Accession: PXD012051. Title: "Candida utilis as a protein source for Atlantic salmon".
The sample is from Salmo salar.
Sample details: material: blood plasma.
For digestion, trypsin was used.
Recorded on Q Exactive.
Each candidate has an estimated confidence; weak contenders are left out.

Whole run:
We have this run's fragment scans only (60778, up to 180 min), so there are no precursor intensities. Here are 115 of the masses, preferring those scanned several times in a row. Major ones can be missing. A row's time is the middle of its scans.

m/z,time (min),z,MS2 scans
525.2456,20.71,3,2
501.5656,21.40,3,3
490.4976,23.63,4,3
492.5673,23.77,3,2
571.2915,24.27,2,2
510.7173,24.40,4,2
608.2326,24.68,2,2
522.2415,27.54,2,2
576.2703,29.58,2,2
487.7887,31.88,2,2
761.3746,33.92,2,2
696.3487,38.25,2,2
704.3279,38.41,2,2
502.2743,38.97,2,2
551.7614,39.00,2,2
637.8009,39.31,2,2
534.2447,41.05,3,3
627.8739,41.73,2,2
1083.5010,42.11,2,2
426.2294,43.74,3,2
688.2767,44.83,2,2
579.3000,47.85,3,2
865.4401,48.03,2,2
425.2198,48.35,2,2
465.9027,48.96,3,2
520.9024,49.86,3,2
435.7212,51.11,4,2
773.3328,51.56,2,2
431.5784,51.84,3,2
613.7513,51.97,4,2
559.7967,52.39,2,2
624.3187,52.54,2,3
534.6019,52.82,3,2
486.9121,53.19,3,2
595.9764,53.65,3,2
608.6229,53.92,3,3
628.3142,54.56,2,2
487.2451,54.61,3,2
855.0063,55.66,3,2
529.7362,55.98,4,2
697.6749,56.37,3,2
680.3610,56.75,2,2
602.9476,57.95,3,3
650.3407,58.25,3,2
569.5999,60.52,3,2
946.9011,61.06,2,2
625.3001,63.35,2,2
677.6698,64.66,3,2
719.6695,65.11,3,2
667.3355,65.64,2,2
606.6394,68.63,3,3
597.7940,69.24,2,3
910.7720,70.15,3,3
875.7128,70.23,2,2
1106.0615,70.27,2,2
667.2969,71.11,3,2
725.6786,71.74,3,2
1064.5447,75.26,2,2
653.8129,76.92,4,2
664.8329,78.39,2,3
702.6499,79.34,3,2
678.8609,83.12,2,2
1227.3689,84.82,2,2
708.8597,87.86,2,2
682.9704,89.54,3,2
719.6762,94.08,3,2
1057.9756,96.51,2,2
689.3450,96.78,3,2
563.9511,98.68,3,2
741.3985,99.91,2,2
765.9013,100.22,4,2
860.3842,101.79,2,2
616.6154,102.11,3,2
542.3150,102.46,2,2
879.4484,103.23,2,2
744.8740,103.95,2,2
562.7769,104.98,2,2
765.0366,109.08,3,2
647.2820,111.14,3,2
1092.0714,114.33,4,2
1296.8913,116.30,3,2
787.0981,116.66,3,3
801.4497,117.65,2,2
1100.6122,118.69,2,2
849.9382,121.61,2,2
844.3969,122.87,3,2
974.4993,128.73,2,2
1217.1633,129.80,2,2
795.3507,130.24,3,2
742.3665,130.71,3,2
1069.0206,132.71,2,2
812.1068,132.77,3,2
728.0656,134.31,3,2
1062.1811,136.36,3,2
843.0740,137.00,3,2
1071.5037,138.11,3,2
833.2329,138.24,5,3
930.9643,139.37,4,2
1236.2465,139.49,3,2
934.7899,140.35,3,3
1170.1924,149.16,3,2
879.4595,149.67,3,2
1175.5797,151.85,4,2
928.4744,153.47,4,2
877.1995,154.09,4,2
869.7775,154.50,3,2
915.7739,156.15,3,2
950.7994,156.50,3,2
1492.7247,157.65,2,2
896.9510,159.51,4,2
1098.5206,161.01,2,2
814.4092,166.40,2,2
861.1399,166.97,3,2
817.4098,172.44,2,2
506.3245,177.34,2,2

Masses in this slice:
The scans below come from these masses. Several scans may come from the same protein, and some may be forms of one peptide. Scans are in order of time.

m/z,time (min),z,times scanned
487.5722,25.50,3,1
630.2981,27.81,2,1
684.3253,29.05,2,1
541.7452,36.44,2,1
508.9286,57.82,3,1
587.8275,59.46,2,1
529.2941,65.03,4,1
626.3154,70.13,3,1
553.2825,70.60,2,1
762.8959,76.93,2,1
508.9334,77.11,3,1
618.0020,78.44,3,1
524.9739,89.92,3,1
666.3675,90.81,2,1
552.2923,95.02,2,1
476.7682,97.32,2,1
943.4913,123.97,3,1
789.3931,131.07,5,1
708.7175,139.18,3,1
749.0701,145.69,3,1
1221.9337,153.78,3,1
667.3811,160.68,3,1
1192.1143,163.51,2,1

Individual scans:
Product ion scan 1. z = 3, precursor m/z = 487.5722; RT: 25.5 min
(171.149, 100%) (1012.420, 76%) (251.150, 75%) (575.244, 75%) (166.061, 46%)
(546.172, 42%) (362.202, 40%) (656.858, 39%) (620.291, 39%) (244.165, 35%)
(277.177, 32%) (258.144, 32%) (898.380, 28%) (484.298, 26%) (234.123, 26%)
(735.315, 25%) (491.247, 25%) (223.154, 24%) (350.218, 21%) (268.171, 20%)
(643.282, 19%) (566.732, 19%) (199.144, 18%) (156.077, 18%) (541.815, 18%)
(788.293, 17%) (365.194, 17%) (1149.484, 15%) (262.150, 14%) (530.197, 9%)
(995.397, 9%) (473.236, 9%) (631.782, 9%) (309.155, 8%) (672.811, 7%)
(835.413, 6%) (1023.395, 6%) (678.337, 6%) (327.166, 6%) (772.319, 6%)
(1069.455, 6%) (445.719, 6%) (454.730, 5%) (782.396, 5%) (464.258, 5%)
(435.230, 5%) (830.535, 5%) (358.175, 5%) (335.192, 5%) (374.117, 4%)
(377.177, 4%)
Rank 1: VVIHNYDEESQK
Assignment confidence: 0.99
Annotated peaks: 171.15 [a2]; 199.14 [b2]; 223.15 [internal-IH-CO]; 251.15 [internal-IH]; 258.14 [y2-NH3]; 350.22 [internal-VIH]; 362.20 [y3]; 365.19 [internal-IHN]; 374.12 [internal-DEE]; 464.26 [internal-VIHN]; 473.24 [y4-H2O]; 491.25 [y4]; 530.20 [internal-HNYD]; 566.73 [y9-NH3²⁺]; 575.24 [y9²⁺]; 620.29 [y5]; 631.78 [y10²⁺]; 672.81 [y11-NH3²⁺]; 735.32 [y6]; 898.38 [y7]; 995.40 [y8-NH3]; 1012.42 [y8]; 1149.48 [y9]

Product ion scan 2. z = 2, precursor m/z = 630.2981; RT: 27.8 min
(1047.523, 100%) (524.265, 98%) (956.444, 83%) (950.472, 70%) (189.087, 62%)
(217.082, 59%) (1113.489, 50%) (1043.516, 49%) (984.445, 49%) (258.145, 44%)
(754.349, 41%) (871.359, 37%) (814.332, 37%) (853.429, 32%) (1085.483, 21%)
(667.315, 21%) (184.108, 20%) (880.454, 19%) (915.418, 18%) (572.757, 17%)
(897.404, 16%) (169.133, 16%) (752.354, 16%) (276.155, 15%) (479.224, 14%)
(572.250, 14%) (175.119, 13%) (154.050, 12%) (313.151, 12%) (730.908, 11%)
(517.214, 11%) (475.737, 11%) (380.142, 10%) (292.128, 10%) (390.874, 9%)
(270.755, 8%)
Rank 1: SEYYRDGIEK
Assignment confidence: 0.99
Annotated peaks: 189.09 [a2]; 217.08 [b2]; 258.15 [y2-H2O]; 276.16 [y2]; 380.14 [b3]; 814.33 [b6]; 871.36 [b7]; 880.45 [y7]; 956.44 [a8]; 984.45 [b8]; 1043.52 [y8]; 1085.48 [a9]; 1113.49 [b9]

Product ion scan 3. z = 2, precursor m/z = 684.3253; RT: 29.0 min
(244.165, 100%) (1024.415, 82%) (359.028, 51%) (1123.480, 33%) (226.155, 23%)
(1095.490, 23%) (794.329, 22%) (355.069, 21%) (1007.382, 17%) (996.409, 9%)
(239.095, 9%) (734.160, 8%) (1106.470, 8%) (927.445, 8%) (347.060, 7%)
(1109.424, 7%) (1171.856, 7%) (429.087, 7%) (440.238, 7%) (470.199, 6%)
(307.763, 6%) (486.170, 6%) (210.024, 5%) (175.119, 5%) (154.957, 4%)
Rank 1: QRFSC[+57.0215]DTEVPK at M+1
Assignment confidence: 0.80
Runners-up: something unlisted (0.20)
Annotated peaks: 226.16 [y2-H2O]; 244.17 [y2]; 794.33 [b6]; 1007.38 [b8-NH3]; 1024.42 [b8]; 1095.49 [a9]; 1106.47 [b9-NH3]; 1123.48 [b9]

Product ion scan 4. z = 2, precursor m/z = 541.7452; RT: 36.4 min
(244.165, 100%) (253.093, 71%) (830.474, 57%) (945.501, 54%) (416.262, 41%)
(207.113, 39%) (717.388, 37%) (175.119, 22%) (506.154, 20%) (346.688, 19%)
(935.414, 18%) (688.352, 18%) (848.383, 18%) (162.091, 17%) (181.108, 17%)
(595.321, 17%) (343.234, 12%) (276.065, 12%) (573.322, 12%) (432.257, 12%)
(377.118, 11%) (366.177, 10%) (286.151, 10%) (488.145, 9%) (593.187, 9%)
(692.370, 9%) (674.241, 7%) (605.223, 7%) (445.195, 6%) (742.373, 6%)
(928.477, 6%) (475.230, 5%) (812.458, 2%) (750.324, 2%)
Rank 1: FSC[+57.0215]DTEVPK
Assignment confidence: 0.99
Annotated peaks: 207.11 [a2]; 244.17 [y2]; 343.23 [y3]; 445.20 [internal-DTEV]; 506.15 [internal-C[+57.0215]DTE]; 573.32 [y5]; 688.35 [y6]; 848.38 [y7]; 935.41 [y8]
Probably mixed in: HDISVDIQR/2 at m/z 541.78, with 175.12 [y1]; 253.09 [b2]; 366.18 [b3]; 416.26 [y3]; 717.39 [y6]; 830.47 [y7]; 945.50 [y8]

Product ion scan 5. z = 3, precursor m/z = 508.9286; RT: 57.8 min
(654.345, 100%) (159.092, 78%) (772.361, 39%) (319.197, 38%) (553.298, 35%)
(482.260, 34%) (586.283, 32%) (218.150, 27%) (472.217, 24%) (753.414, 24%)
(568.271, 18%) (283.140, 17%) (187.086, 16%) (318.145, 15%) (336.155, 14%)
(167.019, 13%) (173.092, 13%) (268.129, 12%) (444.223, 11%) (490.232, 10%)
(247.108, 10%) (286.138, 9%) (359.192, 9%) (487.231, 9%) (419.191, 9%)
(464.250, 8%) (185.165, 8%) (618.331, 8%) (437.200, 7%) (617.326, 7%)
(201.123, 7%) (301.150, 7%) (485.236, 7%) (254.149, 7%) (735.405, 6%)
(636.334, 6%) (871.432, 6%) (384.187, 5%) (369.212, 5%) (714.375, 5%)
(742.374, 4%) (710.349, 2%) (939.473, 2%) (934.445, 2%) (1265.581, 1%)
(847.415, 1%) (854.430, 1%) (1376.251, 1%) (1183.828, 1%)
Rank 1: DGKPSTWVTAYTAK
Assignment confidence: 0.99
Annotated peaks: 159.09 [Imm-W]; 173.09 [internal-TA]; 201.12 [y2-NH3]; 218.15 [y2]; 268.13 [internal-PST-H2O]; 283.14 [b3-H2O]; 286.14 [internal-PST]; 301.15 [b3]; 318.15 [internal-TAY-H2O]; 319.20 [y3]; 336.16 [internal-TAY]; 437.20 [internal-TAYT]; 464.25 [y4-H2O]; 472.22 [internal-PSTW]; 482.26 [y4]; 485.24 [b5]; 553.30 [y5]; 568.27 [b6-H2O]; 586.28 [b6]; 636.33 [y6-H2O]; 654.35 [y6]; 735.41 [y7-H2O]; 753.41 [y7]; 772.36 [b7]; 871.43 [b8]

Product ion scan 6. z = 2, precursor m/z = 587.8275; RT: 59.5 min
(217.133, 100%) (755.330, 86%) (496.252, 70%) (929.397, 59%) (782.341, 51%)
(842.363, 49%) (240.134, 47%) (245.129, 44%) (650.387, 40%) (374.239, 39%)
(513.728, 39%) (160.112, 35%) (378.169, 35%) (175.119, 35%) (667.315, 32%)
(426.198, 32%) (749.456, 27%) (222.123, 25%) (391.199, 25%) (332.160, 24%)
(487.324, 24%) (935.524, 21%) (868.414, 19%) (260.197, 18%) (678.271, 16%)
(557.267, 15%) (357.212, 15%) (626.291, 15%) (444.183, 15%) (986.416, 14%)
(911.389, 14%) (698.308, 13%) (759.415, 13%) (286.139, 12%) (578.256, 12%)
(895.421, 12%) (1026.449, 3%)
Rank 1: [-17.0265]-QKGEVYINLK
Assignment confidence: 0.99
Annotated peaks: 222.12 [b2-H2O]; 240.13 [b2]; 260.20 [y2]; 286.14 [internal-GEV]; 357.21 [y3-NH3]; 374.24 [y3]; 391.20 [internal-YIN]; 426.20 [b4]; 487.32 [y4]; 650.39 [y5]; 749.46 [y6]; 935.52 [y8]

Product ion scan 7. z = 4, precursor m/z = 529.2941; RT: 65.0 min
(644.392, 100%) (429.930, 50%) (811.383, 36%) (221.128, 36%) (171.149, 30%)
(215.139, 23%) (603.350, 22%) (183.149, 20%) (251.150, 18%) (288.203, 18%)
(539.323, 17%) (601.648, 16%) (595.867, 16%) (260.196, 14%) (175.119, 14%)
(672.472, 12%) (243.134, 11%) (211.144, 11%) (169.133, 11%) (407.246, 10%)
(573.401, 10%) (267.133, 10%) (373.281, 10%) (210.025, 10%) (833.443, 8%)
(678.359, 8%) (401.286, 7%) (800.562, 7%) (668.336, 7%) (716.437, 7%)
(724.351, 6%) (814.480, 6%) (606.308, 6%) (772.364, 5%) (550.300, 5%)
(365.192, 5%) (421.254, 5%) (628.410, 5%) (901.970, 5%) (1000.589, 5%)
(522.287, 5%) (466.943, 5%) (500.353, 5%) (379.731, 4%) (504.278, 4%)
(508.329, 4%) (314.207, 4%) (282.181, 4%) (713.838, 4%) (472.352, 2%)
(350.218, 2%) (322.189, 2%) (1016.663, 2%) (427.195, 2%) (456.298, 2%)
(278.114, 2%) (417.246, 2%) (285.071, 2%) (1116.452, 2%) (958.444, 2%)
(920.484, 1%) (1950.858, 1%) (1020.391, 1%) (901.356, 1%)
Rank 1: VVIHNYDEESQKVTVLLK
Assignment confidence: 0.99
Annotated peaks: 171.15 [a2]; 260.20 [y2]; 373.28 [y3]; 456.30 [y8-NH3²⁺]; 472.35 [y4]; 508.33 [y9²⁺]; 573.40 [y5]; 601.65 [y15³⁺]; 672.47 [y6]; 800.56 [y7]; 833.44 [y14²⁺]; 901.97 [y15²⁺]

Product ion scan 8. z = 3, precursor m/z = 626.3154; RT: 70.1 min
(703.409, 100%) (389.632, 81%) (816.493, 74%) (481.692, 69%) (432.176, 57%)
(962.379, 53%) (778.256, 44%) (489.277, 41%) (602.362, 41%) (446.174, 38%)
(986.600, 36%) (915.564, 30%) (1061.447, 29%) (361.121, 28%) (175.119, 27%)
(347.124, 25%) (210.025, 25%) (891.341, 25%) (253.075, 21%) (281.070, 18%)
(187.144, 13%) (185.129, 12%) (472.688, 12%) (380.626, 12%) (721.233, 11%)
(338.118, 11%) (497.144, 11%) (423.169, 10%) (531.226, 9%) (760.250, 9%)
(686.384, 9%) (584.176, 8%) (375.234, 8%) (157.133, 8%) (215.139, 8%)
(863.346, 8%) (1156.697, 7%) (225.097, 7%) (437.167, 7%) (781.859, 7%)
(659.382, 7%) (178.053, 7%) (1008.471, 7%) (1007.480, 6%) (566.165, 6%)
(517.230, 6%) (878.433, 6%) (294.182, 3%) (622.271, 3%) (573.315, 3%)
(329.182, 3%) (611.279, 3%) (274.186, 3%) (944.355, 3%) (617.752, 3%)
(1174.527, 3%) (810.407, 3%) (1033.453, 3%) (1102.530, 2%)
Rank 1: C[+39.9949]HTDSHGIAVITINTVR
Assignment confidence: 0.75
Runners-up: something unlisted (0.25)
Annotated peaks: 157.13 [internal-IA-CO]; 175.12 [y1]; 185.13 [internal-IA]; 187.14 [internal-IT-CO]; 215.14 [internal-IT]; 225.10 [internal-SH]; 253.08 [a2]; 274.19 [y2]; 281.07 [b2]; 329.18 [internal-TIN]; 361.12 [b6²⁺]; 375.23 [y3]; 380.63 [b7-H2O²⁺]; 389.63 [b7²⁺]; 437.17 [b8-H2O²⁺]; 446.17 [b8²⁺]; 472.69 [b9-H2O²⁺]; 481.69 [b9²⁺]; 489.28 [y4]; 497.14 [b4]; 531.23 [b10²⁺]; 566.17 [b5-H2O]; 584.18 [b5]; 602.36 [y5]; 686.38 [y6-NH3]; 703.41 [y6]; 721.23 [b6]; 760.25 [b7-H2O]; 778.26 [b7]; 816.49 [y7]; 863.35 [a8]; 891.34 [b8]; 915.56 [y8]; 962.38 [b9]; 986.60 [y9]; 1033.45 [a10]; 1061.45 [b10]; 1156.70 [y11]; 1174.53 [b11]

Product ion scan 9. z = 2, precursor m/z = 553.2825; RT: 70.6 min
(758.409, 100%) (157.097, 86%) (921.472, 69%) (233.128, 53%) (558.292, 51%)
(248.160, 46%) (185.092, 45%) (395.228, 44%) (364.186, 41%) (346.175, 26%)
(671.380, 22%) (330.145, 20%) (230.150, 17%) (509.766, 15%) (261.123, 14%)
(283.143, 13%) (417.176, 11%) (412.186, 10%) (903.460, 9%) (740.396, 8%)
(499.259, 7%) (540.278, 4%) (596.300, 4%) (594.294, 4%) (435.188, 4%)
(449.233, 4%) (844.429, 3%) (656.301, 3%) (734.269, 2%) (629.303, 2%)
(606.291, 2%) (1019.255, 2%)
Rank 1: SPYSIYFTK
Assignment confidence: 0.99
Annotated peaks: 157.10 [a2]; 185.09 [b2]; 230.15 [y2-H2O]; 233.13 [internal-PY-CO]; 248.16 [y2]; 261.12 [internal-PY]; 330.15 [b3-H2O]; 346.18 [internal-YSI-H2O]; 364.19 [internal-YSI]; 395.23 [y3]; 412.19 [internal-YFT]; 417.18 [b4-H2O]; 435.19 [b4]; 509.77 [y8²⁺]; 540.28 [y4-H2O]; 558.29 [y4]; 671.38 [y5]; 740.40 [y6-H2O]; 758.41 [y6]; 903.46 [y7-H2O]; 921.47 [y7]

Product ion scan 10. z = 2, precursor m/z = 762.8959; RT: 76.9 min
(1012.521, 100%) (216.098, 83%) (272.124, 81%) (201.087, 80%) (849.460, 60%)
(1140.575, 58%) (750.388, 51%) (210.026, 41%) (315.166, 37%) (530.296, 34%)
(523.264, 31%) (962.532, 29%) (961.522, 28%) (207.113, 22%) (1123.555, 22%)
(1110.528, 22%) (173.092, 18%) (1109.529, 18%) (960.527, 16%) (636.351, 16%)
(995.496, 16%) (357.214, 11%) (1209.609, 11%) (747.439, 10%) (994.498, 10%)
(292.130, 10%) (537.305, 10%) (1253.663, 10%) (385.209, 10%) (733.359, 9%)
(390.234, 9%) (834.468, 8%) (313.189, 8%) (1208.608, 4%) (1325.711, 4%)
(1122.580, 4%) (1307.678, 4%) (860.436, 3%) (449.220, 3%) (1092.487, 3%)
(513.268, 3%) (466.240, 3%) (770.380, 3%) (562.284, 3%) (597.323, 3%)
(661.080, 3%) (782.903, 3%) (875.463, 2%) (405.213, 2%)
Rank 1: AEALQYVNLGYQR
Assignment confidence: 0.99
Annotated peaks: 173.09 [a2]; 201.09 [b2]; 272.12 [b3]; 292.13 [internal-QY]; 313.19 [internal-ALQ]; 357.21 [a4]; 385.21 [b4]; 405.21 [internal-LQY]; 449.22 [y3-NH3]; 466.24 [y3]; 513.27 [b5]; 523.26 [y4]; 562.28 [y9-NH3²⁺]; 636.35 [y5]; 733.36 [y6-NH3]; 750.39 [y6]; 849.46 [y7]; 995.50 [y8-NH3]; 1012.52 [y8]; 1123.56 [y9-NH3]; 1140.58 [y9]; 1253.66 [y10]; 1307.68 [y11-NH3]

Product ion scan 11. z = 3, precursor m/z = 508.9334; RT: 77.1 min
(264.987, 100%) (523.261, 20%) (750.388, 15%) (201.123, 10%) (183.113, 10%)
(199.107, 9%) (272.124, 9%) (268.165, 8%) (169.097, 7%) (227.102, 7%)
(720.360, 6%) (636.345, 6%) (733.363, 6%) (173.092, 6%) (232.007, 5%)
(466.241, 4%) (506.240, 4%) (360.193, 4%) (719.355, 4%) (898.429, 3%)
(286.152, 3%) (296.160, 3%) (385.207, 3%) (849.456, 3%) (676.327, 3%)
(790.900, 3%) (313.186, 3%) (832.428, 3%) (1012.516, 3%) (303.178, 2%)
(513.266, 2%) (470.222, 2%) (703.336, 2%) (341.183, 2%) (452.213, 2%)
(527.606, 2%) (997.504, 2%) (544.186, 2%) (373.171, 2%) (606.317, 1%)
The same neutral mass as scan 10, in a different charge state and at about the same time. Shared peaks include scan 10's b4, b5, y3, y4, y5, y6, y7 and y8.
Rank 1: AEALQYVNLGYQR
Assignment confidence: 0.99
Annotated peaks: 173.09 [a2]; 272.12 [b3]; 286.15 [y2-NH3]; 303.18 [y2]; 313.19 [internal-ALQ]; 385.21 [b4]; 466.24 [y3]; 506.24 [y4-NH3]; 513.27 [b5]; 523.26 [y4]; 636.35 [y5]; 676.33 [b6]; 733.36 [y6-NH3]; 750.39 [y6]; 832.43 [y7-NH3]; 849.46 [y7]; 1012.52 [y8]

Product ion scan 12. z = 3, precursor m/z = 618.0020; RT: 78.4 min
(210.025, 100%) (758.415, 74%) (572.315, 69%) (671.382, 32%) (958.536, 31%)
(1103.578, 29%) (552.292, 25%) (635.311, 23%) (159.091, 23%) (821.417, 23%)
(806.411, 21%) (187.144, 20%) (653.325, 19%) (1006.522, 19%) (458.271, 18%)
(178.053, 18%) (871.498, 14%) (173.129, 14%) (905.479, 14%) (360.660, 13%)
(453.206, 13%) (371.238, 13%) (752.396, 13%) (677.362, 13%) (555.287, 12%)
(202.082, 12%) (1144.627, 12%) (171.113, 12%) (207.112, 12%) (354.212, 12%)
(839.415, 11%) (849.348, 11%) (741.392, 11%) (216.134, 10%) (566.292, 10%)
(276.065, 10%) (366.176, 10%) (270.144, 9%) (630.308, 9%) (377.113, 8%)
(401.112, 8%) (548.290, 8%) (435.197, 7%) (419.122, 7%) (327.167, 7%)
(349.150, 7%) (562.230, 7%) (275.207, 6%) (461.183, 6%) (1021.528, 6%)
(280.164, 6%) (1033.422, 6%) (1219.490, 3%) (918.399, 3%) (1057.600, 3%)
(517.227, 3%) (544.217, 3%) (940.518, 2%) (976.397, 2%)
Rank 1: AAPPGNSISVSLSVNSPVR
Assignment confidence: 0.99
Annotated peaks: 354.21 [y3-NH3]; 366.18 [internal-PPGN]; 371.24 [y3]; 453.21 [internal-PPGNS]; 458.27 [y4]; 555.29 [y5-NH3]; 566.29 [internal-PPGNSI]; 572.32 [y5]; 671.38 [y6]; 741.39 [y7-NH3]; 758.42 [y7]; 871.50 [y8]; 940.52 [y9-H2O]; 958.54 [y9]; 1057.60 [y10]; 1144.63 [y11]

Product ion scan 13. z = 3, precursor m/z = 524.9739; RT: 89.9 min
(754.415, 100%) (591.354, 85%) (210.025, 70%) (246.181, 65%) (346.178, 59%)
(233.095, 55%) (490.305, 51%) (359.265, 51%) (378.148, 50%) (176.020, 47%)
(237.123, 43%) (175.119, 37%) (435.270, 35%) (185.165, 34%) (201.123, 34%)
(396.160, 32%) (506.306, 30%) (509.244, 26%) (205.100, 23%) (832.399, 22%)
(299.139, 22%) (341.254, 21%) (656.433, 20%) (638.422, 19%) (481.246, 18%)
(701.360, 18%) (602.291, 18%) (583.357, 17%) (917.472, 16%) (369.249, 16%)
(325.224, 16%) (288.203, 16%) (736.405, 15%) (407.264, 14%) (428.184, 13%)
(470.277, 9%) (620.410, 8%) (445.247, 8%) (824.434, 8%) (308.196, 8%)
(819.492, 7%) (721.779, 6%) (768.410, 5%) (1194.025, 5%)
Rank 1: LKVLTTYYTMLVK
Assignment confidence: 0.99
Annotated peaks: 246.18 [y2]; 341.25 [b3]; 346.18 [internal-TML]; 359.27 [y3]; 378.15 [internal-YTM-H2O]; 396.16 [internal-YTM]; 428.18 [internal-TYY]; 445.25 [internal-TMLV]; 490.31 [y4]; 509.24 [internal-YTML]; 591.35 [y5]; 638.42 [b6-H2O]; 656.43 [b6]; 736.41 [y6-H2O]; 754.42 [y6]; 819.49 [b7]; 917.47 [y7]

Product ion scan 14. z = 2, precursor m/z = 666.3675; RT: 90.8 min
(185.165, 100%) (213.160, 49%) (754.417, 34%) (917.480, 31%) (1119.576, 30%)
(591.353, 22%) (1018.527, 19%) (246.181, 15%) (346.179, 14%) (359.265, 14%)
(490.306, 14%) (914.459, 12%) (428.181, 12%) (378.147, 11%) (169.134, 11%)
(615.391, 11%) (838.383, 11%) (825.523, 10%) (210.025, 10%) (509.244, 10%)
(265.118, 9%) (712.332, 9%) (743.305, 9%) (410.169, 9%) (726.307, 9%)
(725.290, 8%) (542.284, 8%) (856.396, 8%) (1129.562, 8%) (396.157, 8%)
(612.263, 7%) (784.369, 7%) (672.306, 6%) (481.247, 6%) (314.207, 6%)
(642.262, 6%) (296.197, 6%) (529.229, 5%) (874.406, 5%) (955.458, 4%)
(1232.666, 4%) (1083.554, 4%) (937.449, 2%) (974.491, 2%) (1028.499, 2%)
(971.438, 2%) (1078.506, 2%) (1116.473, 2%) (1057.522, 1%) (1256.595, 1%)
Compared with scan 13, the neutral mass is about 241.18 Da lighter. Shared peaks include that scan's y2, y3, y4, y5, y6 and y7.
Rank 1: VLTTYYTMLVK
Assignment confidence: 0.99
Annotated peaks: 185.17 [a2]; 213.16 [b2]; 246.18 [y2]; 265.12 [internal-TY]; 296.20 [b3-H2O]; 314.21 [b3]; 346.18 [internal-TML]; 359.27 [y3]; 378.15 [internal-YTM-H2O]; 396.16 [internal-YTM]; 410.17 [internal-TYY-H2O]; 428.18 [internal-TYY]; 490.31 [y4]; 509.24 [internal-YTML]; 529.23 [internal-TTYY]; 591.35 [y5]; 754.42 [y6]; 917.48 [y7]; 955.46 [b8-H2O]; 1018.53 [y8]; 1119.58 [y9]; 1232.67 [y10]

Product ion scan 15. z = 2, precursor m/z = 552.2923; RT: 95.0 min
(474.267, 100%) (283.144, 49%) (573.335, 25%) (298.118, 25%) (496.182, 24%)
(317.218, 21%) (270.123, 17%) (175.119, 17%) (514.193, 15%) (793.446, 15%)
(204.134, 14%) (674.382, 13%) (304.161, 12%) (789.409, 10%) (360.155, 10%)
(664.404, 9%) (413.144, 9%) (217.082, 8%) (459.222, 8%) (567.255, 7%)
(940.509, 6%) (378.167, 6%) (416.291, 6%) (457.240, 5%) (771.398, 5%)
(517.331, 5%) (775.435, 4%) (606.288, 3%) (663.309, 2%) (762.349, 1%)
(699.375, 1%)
Rank 1: YFEFTVLGK
Assignment confidence: 0.99
Annotated peaks: 204.13 [y2]; 283.14 [a2]; 317.22 [y3]; 360.16 [internal-EFT-H2O]; 378.17 [internal-EFT]; 416.29 [y4]; 517.33 [y5]; 664.40 [y6]; 775.44 [y7-H2O]; 793.45 [y7]; 940.51 [y8]

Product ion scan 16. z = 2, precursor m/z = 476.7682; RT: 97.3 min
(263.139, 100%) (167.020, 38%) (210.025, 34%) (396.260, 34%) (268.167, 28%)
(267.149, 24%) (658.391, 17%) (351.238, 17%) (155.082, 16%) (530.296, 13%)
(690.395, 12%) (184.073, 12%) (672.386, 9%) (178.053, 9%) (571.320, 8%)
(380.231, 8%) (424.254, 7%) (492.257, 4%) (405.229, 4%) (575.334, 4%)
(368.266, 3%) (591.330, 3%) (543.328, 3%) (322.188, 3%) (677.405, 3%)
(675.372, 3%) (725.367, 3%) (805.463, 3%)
Rank 1: FFKPGLPF
Assignment confidence: 0.99
Annotated peaks: 155.08 [internal-PG]; 263.14 [y2]; 267.15 [a2]; 268.17 [internal-PGL]; 396.26 [internal-KPGL]; 405.23 [b3-H2O]; 530.30 [y5]; 658.39 [y6]; 672.39 [b6-H2O]; 690.40 [b6]; 805.46 [y7]

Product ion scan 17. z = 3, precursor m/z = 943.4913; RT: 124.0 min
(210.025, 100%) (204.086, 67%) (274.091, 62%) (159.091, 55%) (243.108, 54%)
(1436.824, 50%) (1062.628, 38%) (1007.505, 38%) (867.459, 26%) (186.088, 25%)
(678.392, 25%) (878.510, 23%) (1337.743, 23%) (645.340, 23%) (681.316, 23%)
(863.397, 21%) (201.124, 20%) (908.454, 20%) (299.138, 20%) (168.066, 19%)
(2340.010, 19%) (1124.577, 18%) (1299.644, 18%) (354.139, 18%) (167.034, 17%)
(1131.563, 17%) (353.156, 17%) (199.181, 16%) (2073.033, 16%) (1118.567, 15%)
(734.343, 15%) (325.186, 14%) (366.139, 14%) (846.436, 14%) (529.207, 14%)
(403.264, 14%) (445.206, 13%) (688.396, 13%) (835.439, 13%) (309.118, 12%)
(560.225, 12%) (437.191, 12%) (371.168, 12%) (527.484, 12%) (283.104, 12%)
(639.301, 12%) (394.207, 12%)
Rank 1: ANGQFGNTQC[+57.0215]TIVVFQALSLFQKQK at M+1
Assignment confidence: 0.85
Runners-up: something unlisted (0.15)
Annotated peaks: 186.09 [b2]; 243.11 [b3]; 353.16 [b4-H2O]; 354.14 [b4-NH3]; 371.17 [b4]; 403.26 [y3]; 678.39 [y5]; 878.51 [y7]; 1062.63 [y9]; 1337.74 [y11]; 1436.82 [y12]

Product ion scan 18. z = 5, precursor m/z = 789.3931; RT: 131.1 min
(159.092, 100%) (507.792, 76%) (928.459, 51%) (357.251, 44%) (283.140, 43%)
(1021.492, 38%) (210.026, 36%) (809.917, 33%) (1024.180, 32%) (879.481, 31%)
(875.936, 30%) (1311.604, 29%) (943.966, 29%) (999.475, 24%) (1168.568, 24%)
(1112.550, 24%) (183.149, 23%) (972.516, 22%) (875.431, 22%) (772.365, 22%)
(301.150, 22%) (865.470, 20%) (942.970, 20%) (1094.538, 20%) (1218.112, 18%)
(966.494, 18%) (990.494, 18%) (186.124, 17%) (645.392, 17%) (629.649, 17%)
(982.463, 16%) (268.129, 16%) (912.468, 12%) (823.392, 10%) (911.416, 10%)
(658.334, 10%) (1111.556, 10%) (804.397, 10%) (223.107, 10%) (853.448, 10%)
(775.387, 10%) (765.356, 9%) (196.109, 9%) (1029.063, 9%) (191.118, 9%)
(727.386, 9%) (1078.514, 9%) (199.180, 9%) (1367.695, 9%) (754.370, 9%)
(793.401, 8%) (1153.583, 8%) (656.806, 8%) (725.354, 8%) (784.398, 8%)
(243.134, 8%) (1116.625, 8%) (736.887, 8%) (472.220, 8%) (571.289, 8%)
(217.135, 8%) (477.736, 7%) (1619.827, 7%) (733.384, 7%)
Rank 1: DGKPSTWVTAYTAKVFAMVHMFGGVEDERVC[+57.0215]IPLK at M+3
Assignment confidence: 0.90
Annotated peaks: 159.09 [Imm-W]; 283.14 [b3-H2O]; 301.15 [b3]; 357.25 [y3]; 472.22 [internal-PSTW]; 477.74 [b9-H2O²⁺]; 507.79 [y8²⁺]; 571.29 [internal-PSTWV]; 629.65 [y16³⁺]; 727.39 [y13-H2O²⁺]; 772.37 [b7]; 809.92 [y14²⁺]; 875.43 [y15²⁺]; 875.94 [y15²⁺ isotope]; 912.47 [b17²⁺]; 943.97 [y16²⁺]; 966.49 [y25³⁺]; 1094.54 [y19²⁺]; 1367.70 [y24²⁺]

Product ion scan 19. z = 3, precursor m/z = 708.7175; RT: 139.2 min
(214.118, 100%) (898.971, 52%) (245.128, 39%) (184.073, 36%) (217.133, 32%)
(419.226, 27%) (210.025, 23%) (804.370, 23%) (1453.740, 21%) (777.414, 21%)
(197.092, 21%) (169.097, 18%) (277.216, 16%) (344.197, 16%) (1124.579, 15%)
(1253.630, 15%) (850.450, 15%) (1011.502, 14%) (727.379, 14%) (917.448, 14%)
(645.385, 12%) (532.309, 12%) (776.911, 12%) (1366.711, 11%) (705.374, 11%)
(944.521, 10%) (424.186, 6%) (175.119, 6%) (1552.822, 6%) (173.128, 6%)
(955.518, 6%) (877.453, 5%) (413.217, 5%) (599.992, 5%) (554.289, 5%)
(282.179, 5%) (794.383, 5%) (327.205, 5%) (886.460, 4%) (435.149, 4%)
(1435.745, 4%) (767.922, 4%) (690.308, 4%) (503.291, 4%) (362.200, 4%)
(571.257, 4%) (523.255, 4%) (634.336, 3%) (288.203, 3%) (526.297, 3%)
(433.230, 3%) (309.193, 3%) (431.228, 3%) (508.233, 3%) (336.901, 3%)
Rank 1: unknown

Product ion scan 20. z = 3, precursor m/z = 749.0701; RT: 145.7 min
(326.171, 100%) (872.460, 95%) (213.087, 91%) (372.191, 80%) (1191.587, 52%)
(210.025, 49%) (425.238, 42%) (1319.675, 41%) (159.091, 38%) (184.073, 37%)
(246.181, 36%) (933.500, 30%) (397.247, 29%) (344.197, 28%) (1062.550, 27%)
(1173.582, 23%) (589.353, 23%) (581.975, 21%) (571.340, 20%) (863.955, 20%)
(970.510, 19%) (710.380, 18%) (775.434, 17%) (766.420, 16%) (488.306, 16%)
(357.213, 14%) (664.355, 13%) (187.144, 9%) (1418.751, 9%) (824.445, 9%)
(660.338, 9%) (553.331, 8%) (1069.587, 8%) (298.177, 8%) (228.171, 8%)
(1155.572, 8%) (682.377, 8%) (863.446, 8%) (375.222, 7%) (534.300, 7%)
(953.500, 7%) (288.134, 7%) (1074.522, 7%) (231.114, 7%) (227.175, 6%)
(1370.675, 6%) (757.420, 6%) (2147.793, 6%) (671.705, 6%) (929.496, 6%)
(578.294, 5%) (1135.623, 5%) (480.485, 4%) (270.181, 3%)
Rank 1: QFLLPDIVKEEGTWTLEVK
Assignment confidence: 0.90
Annotated peaks: 159.09 [Imm-W]; 213.09 [internal-PD]; 227.18 [internal-LL]; 228.17 [y2-H2O]; 246.18 [y2]; 288.13 [internal-TW]; 326.17 [internal-LPD]; 357.21 [y3-H2O]; 372.19 [b3-NH3]; 375.22 [y3]; 425.24 [internal-PDIV]; 488.31 [y4]; 553.33 [internal-PDIVK]; 571.34 [y5-H2O]; 589.35 [y5]; 660.34 [y11²⁺]; 682.38 [internal-PDIVKE]; 757.42 [y6-H2O]; 766.42 [y13²⁺]; 775.43 [y6]; 863.45 [y15-H2O²⁺]; 863.96 [y15-NH3²⁺]; 872.46 [y15²⁺]; 933.50 [y8]; 1062.55 [y9]; 1173.58 [y10-H2O]; 1191.59 [y10]; 1319.68 [y11]; 1418.75 [y12]

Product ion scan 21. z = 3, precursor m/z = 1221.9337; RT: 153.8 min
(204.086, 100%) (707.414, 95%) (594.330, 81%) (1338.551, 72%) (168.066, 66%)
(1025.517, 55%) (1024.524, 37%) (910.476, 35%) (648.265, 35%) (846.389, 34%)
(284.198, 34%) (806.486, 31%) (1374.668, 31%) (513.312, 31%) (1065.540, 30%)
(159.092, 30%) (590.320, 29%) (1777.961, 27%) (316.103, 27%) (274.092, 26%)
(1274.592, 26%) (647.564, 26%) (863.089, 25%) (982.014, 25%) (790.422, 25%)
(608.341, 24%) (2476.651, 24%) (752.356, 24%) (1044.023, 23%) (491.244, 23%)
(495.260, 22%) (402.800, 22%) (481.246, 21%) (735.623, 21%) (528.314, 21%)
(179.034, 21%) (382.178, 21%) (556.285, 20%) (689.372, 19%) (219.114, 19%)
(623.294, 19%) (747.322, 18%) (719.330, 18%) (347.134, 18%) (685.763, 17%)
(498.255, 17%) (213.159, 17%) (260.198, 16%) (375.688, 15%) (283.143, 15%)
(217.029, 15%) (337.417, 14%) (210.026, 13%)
Rank 1: LVAFYIVPSQGYDVVADSLWVDVEDQC[+57.0215]M[+15.9949]GQLK at M+3
Assignment confidence: 0.90
Annotated peaks: 159.09 [Imm-W]; 213.16 [b2]; 260.20 [y2]; 284.20 [b3]; 382.18 [internal-AFY]; 481.25 [internal-VAFY]; 495.26 [internal-AFYI]; 528.31 [y5-CH4SO]; 594.33 [b5]; 648.27 [internal-PSQGYD]; 707.41 [b6]; 719.33 [y12²⁺]; 752.36 [y6]; 806.49 [b7]; 1338.55 [y11]

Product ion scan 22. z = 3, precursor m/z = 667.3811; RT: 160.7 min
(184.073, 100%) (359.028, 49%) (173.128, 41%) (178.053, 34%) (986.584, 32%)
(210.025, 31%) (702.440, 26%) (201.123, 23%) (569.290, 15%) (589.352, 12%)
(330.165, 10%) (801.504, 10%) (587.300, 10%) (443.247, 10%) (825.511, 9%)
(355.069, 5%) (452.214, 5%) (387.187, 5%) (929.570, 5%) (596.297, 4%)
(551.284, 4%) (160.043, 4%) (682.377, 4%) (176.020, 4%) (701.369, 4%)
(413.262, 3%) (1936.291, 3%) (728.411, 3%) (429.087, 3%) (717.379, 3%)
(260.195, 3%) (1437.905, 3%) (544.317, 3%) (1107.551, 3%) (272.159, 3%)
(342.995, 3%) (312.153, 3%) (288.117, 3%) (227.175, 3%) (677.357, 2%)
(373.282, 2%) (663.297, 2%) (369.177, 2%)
Rank 1: SLADTVINSIGGAVLSELIK
Assignment confidence: 0.99
Annotated peaks: 173.13 [a2]; 201.12 [b2]; 260.20 [y2]; 272.16 [b3]; 288.12 [internal-ADT]; 312.15 [internal-LSE-H2O]; 330.17 [internal-LSE]; 369.18 [b4-H2O]; 373.28 [y3]; 387.19 [b4]; 443.25 [internal-LSEL]; 569.29 [b6-H2O]; 587.30 [b6]; 589.35 [y5]; 682.38 [b7-H2O]; 702.44 [y6]; 801.50 [y7]; 929.57 [y9]; 986.58 [y10]

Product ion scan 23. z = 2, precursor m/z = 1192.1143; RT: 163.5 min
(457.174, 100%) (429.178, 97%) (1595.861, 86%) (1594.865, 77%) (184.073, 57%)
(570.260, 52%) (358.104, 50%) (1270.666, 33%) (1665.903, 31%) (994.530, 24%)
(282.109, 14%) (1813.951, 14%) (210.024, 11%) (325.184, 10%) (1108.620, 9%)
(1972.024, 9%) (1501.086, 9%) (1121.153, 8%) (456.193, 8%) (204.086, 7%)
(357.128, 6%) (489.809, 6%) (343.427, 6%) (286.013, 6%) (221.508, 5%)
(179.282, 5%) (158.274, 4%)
Rank 1: no peptide assigned

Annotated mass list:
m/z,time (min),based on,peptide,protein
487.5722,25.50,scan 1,VVIHNYDEESQK,Complement C3 (A0A1S3LZ12)
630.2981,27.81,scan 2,SEYYRDGIEK,Complement C3 (A0A1S3LZ12)
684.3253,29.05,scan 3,QRFSC[+57.0215]DTEVPK at M+1 (uncertain),"Complement C3 (A0A1S3LZ12), if the peptide is right"
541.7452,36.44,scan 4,FSC[+57.0215]DTEVPK,Complement C3 (A0A1S3LZ12)
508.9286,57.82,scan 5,DGKPSTWVTAYTAK,Complement C3 (A0A1S3LZ12)
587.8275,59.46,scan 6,[-17.0265]-QKGEVYINLK,Complement C3 (A0A1S3LZ12)
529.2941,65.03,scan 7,VVIHNYDEESQKVTVLLK,Complement C3 (A0A1S3LZ12)
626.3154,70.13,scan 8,C[+39.9949]HTDSHGIAVITINTVR (uncertain),"Complement C3 (A0A1S3LZ12), if the peptide is right"
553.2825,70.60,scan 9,SPYSIYFTK,Complement C3 (A0A1S3LZ12)
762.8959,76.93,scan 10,AEALQYVNLGYQR,Complement C3 (A0A1S3LZ12)
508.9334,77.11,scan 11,AEALQYVNLGYQR,Complement C3 (A0A1S3LZ12)
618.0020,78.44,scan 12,AAPPGNSISVSLSVNSPVR,Complement C3 (A0A1S3LZ12)
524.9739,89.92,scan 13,LKVLTTYYTMLVK,Complement C3 (A0A1S3LZ12)
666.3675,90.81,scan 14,VLTTYYTMLVK,Complement C3 (A0A1S3LZ12)
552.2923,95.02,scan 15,YFEFTVLGK,Thrombospondin-4-B (A0ABM3CPI8)
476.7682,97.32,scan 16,FFKPGLPF,Complement C3 (A0A1S3LZ12)
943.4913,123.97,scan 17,ANGQFGNTQC[+57.0215]TIVVFQALSLFQKQK at M+1,Complement C3 (A0A1S3LZ12)
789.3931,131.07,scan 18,DGKPSTWVTAYTAKVFAMVHMFGGVEDERVC[+57.0215]IPLK at M+3,Complement C3 (A0A1S3LZ12)
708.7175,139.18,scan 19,unknown,-
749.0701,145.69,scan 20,QFLLPDIVKEEGTWTLEVK,Complement C3 (A0A1S3LZ12)
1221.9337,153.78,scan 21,LVAFYIVPSQGYDVVADSLWVDVEDQC[+57.0215]M[+15.9949]GQLK at M+3,Complement C3 (A0A1S3LZ12)
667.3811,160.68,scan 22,SLADTVINSIGGAVLSELIK,Complement C3 (A0A1S3LZ12)
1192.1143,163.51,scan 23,unknown,-

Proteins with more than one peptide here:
- Scans 1, 2, 4, 5, 6, 7, 9, 10, 11, 12, 13, 14, 16, 17, 18, 20, 21 and 22: 17 peptides of Complement C3 (LOC106569365, A0A1S3LZ12). These scans cover residues 184-202, 345-353, 357-364, 522-553, 649-657, 840-857, 906-915, 943-952, 970-989, 1027-1039, 1056-1090, 1244-1287 and 1329-1341 of its 1642 residues. Scans 3 and 8 may belong here too.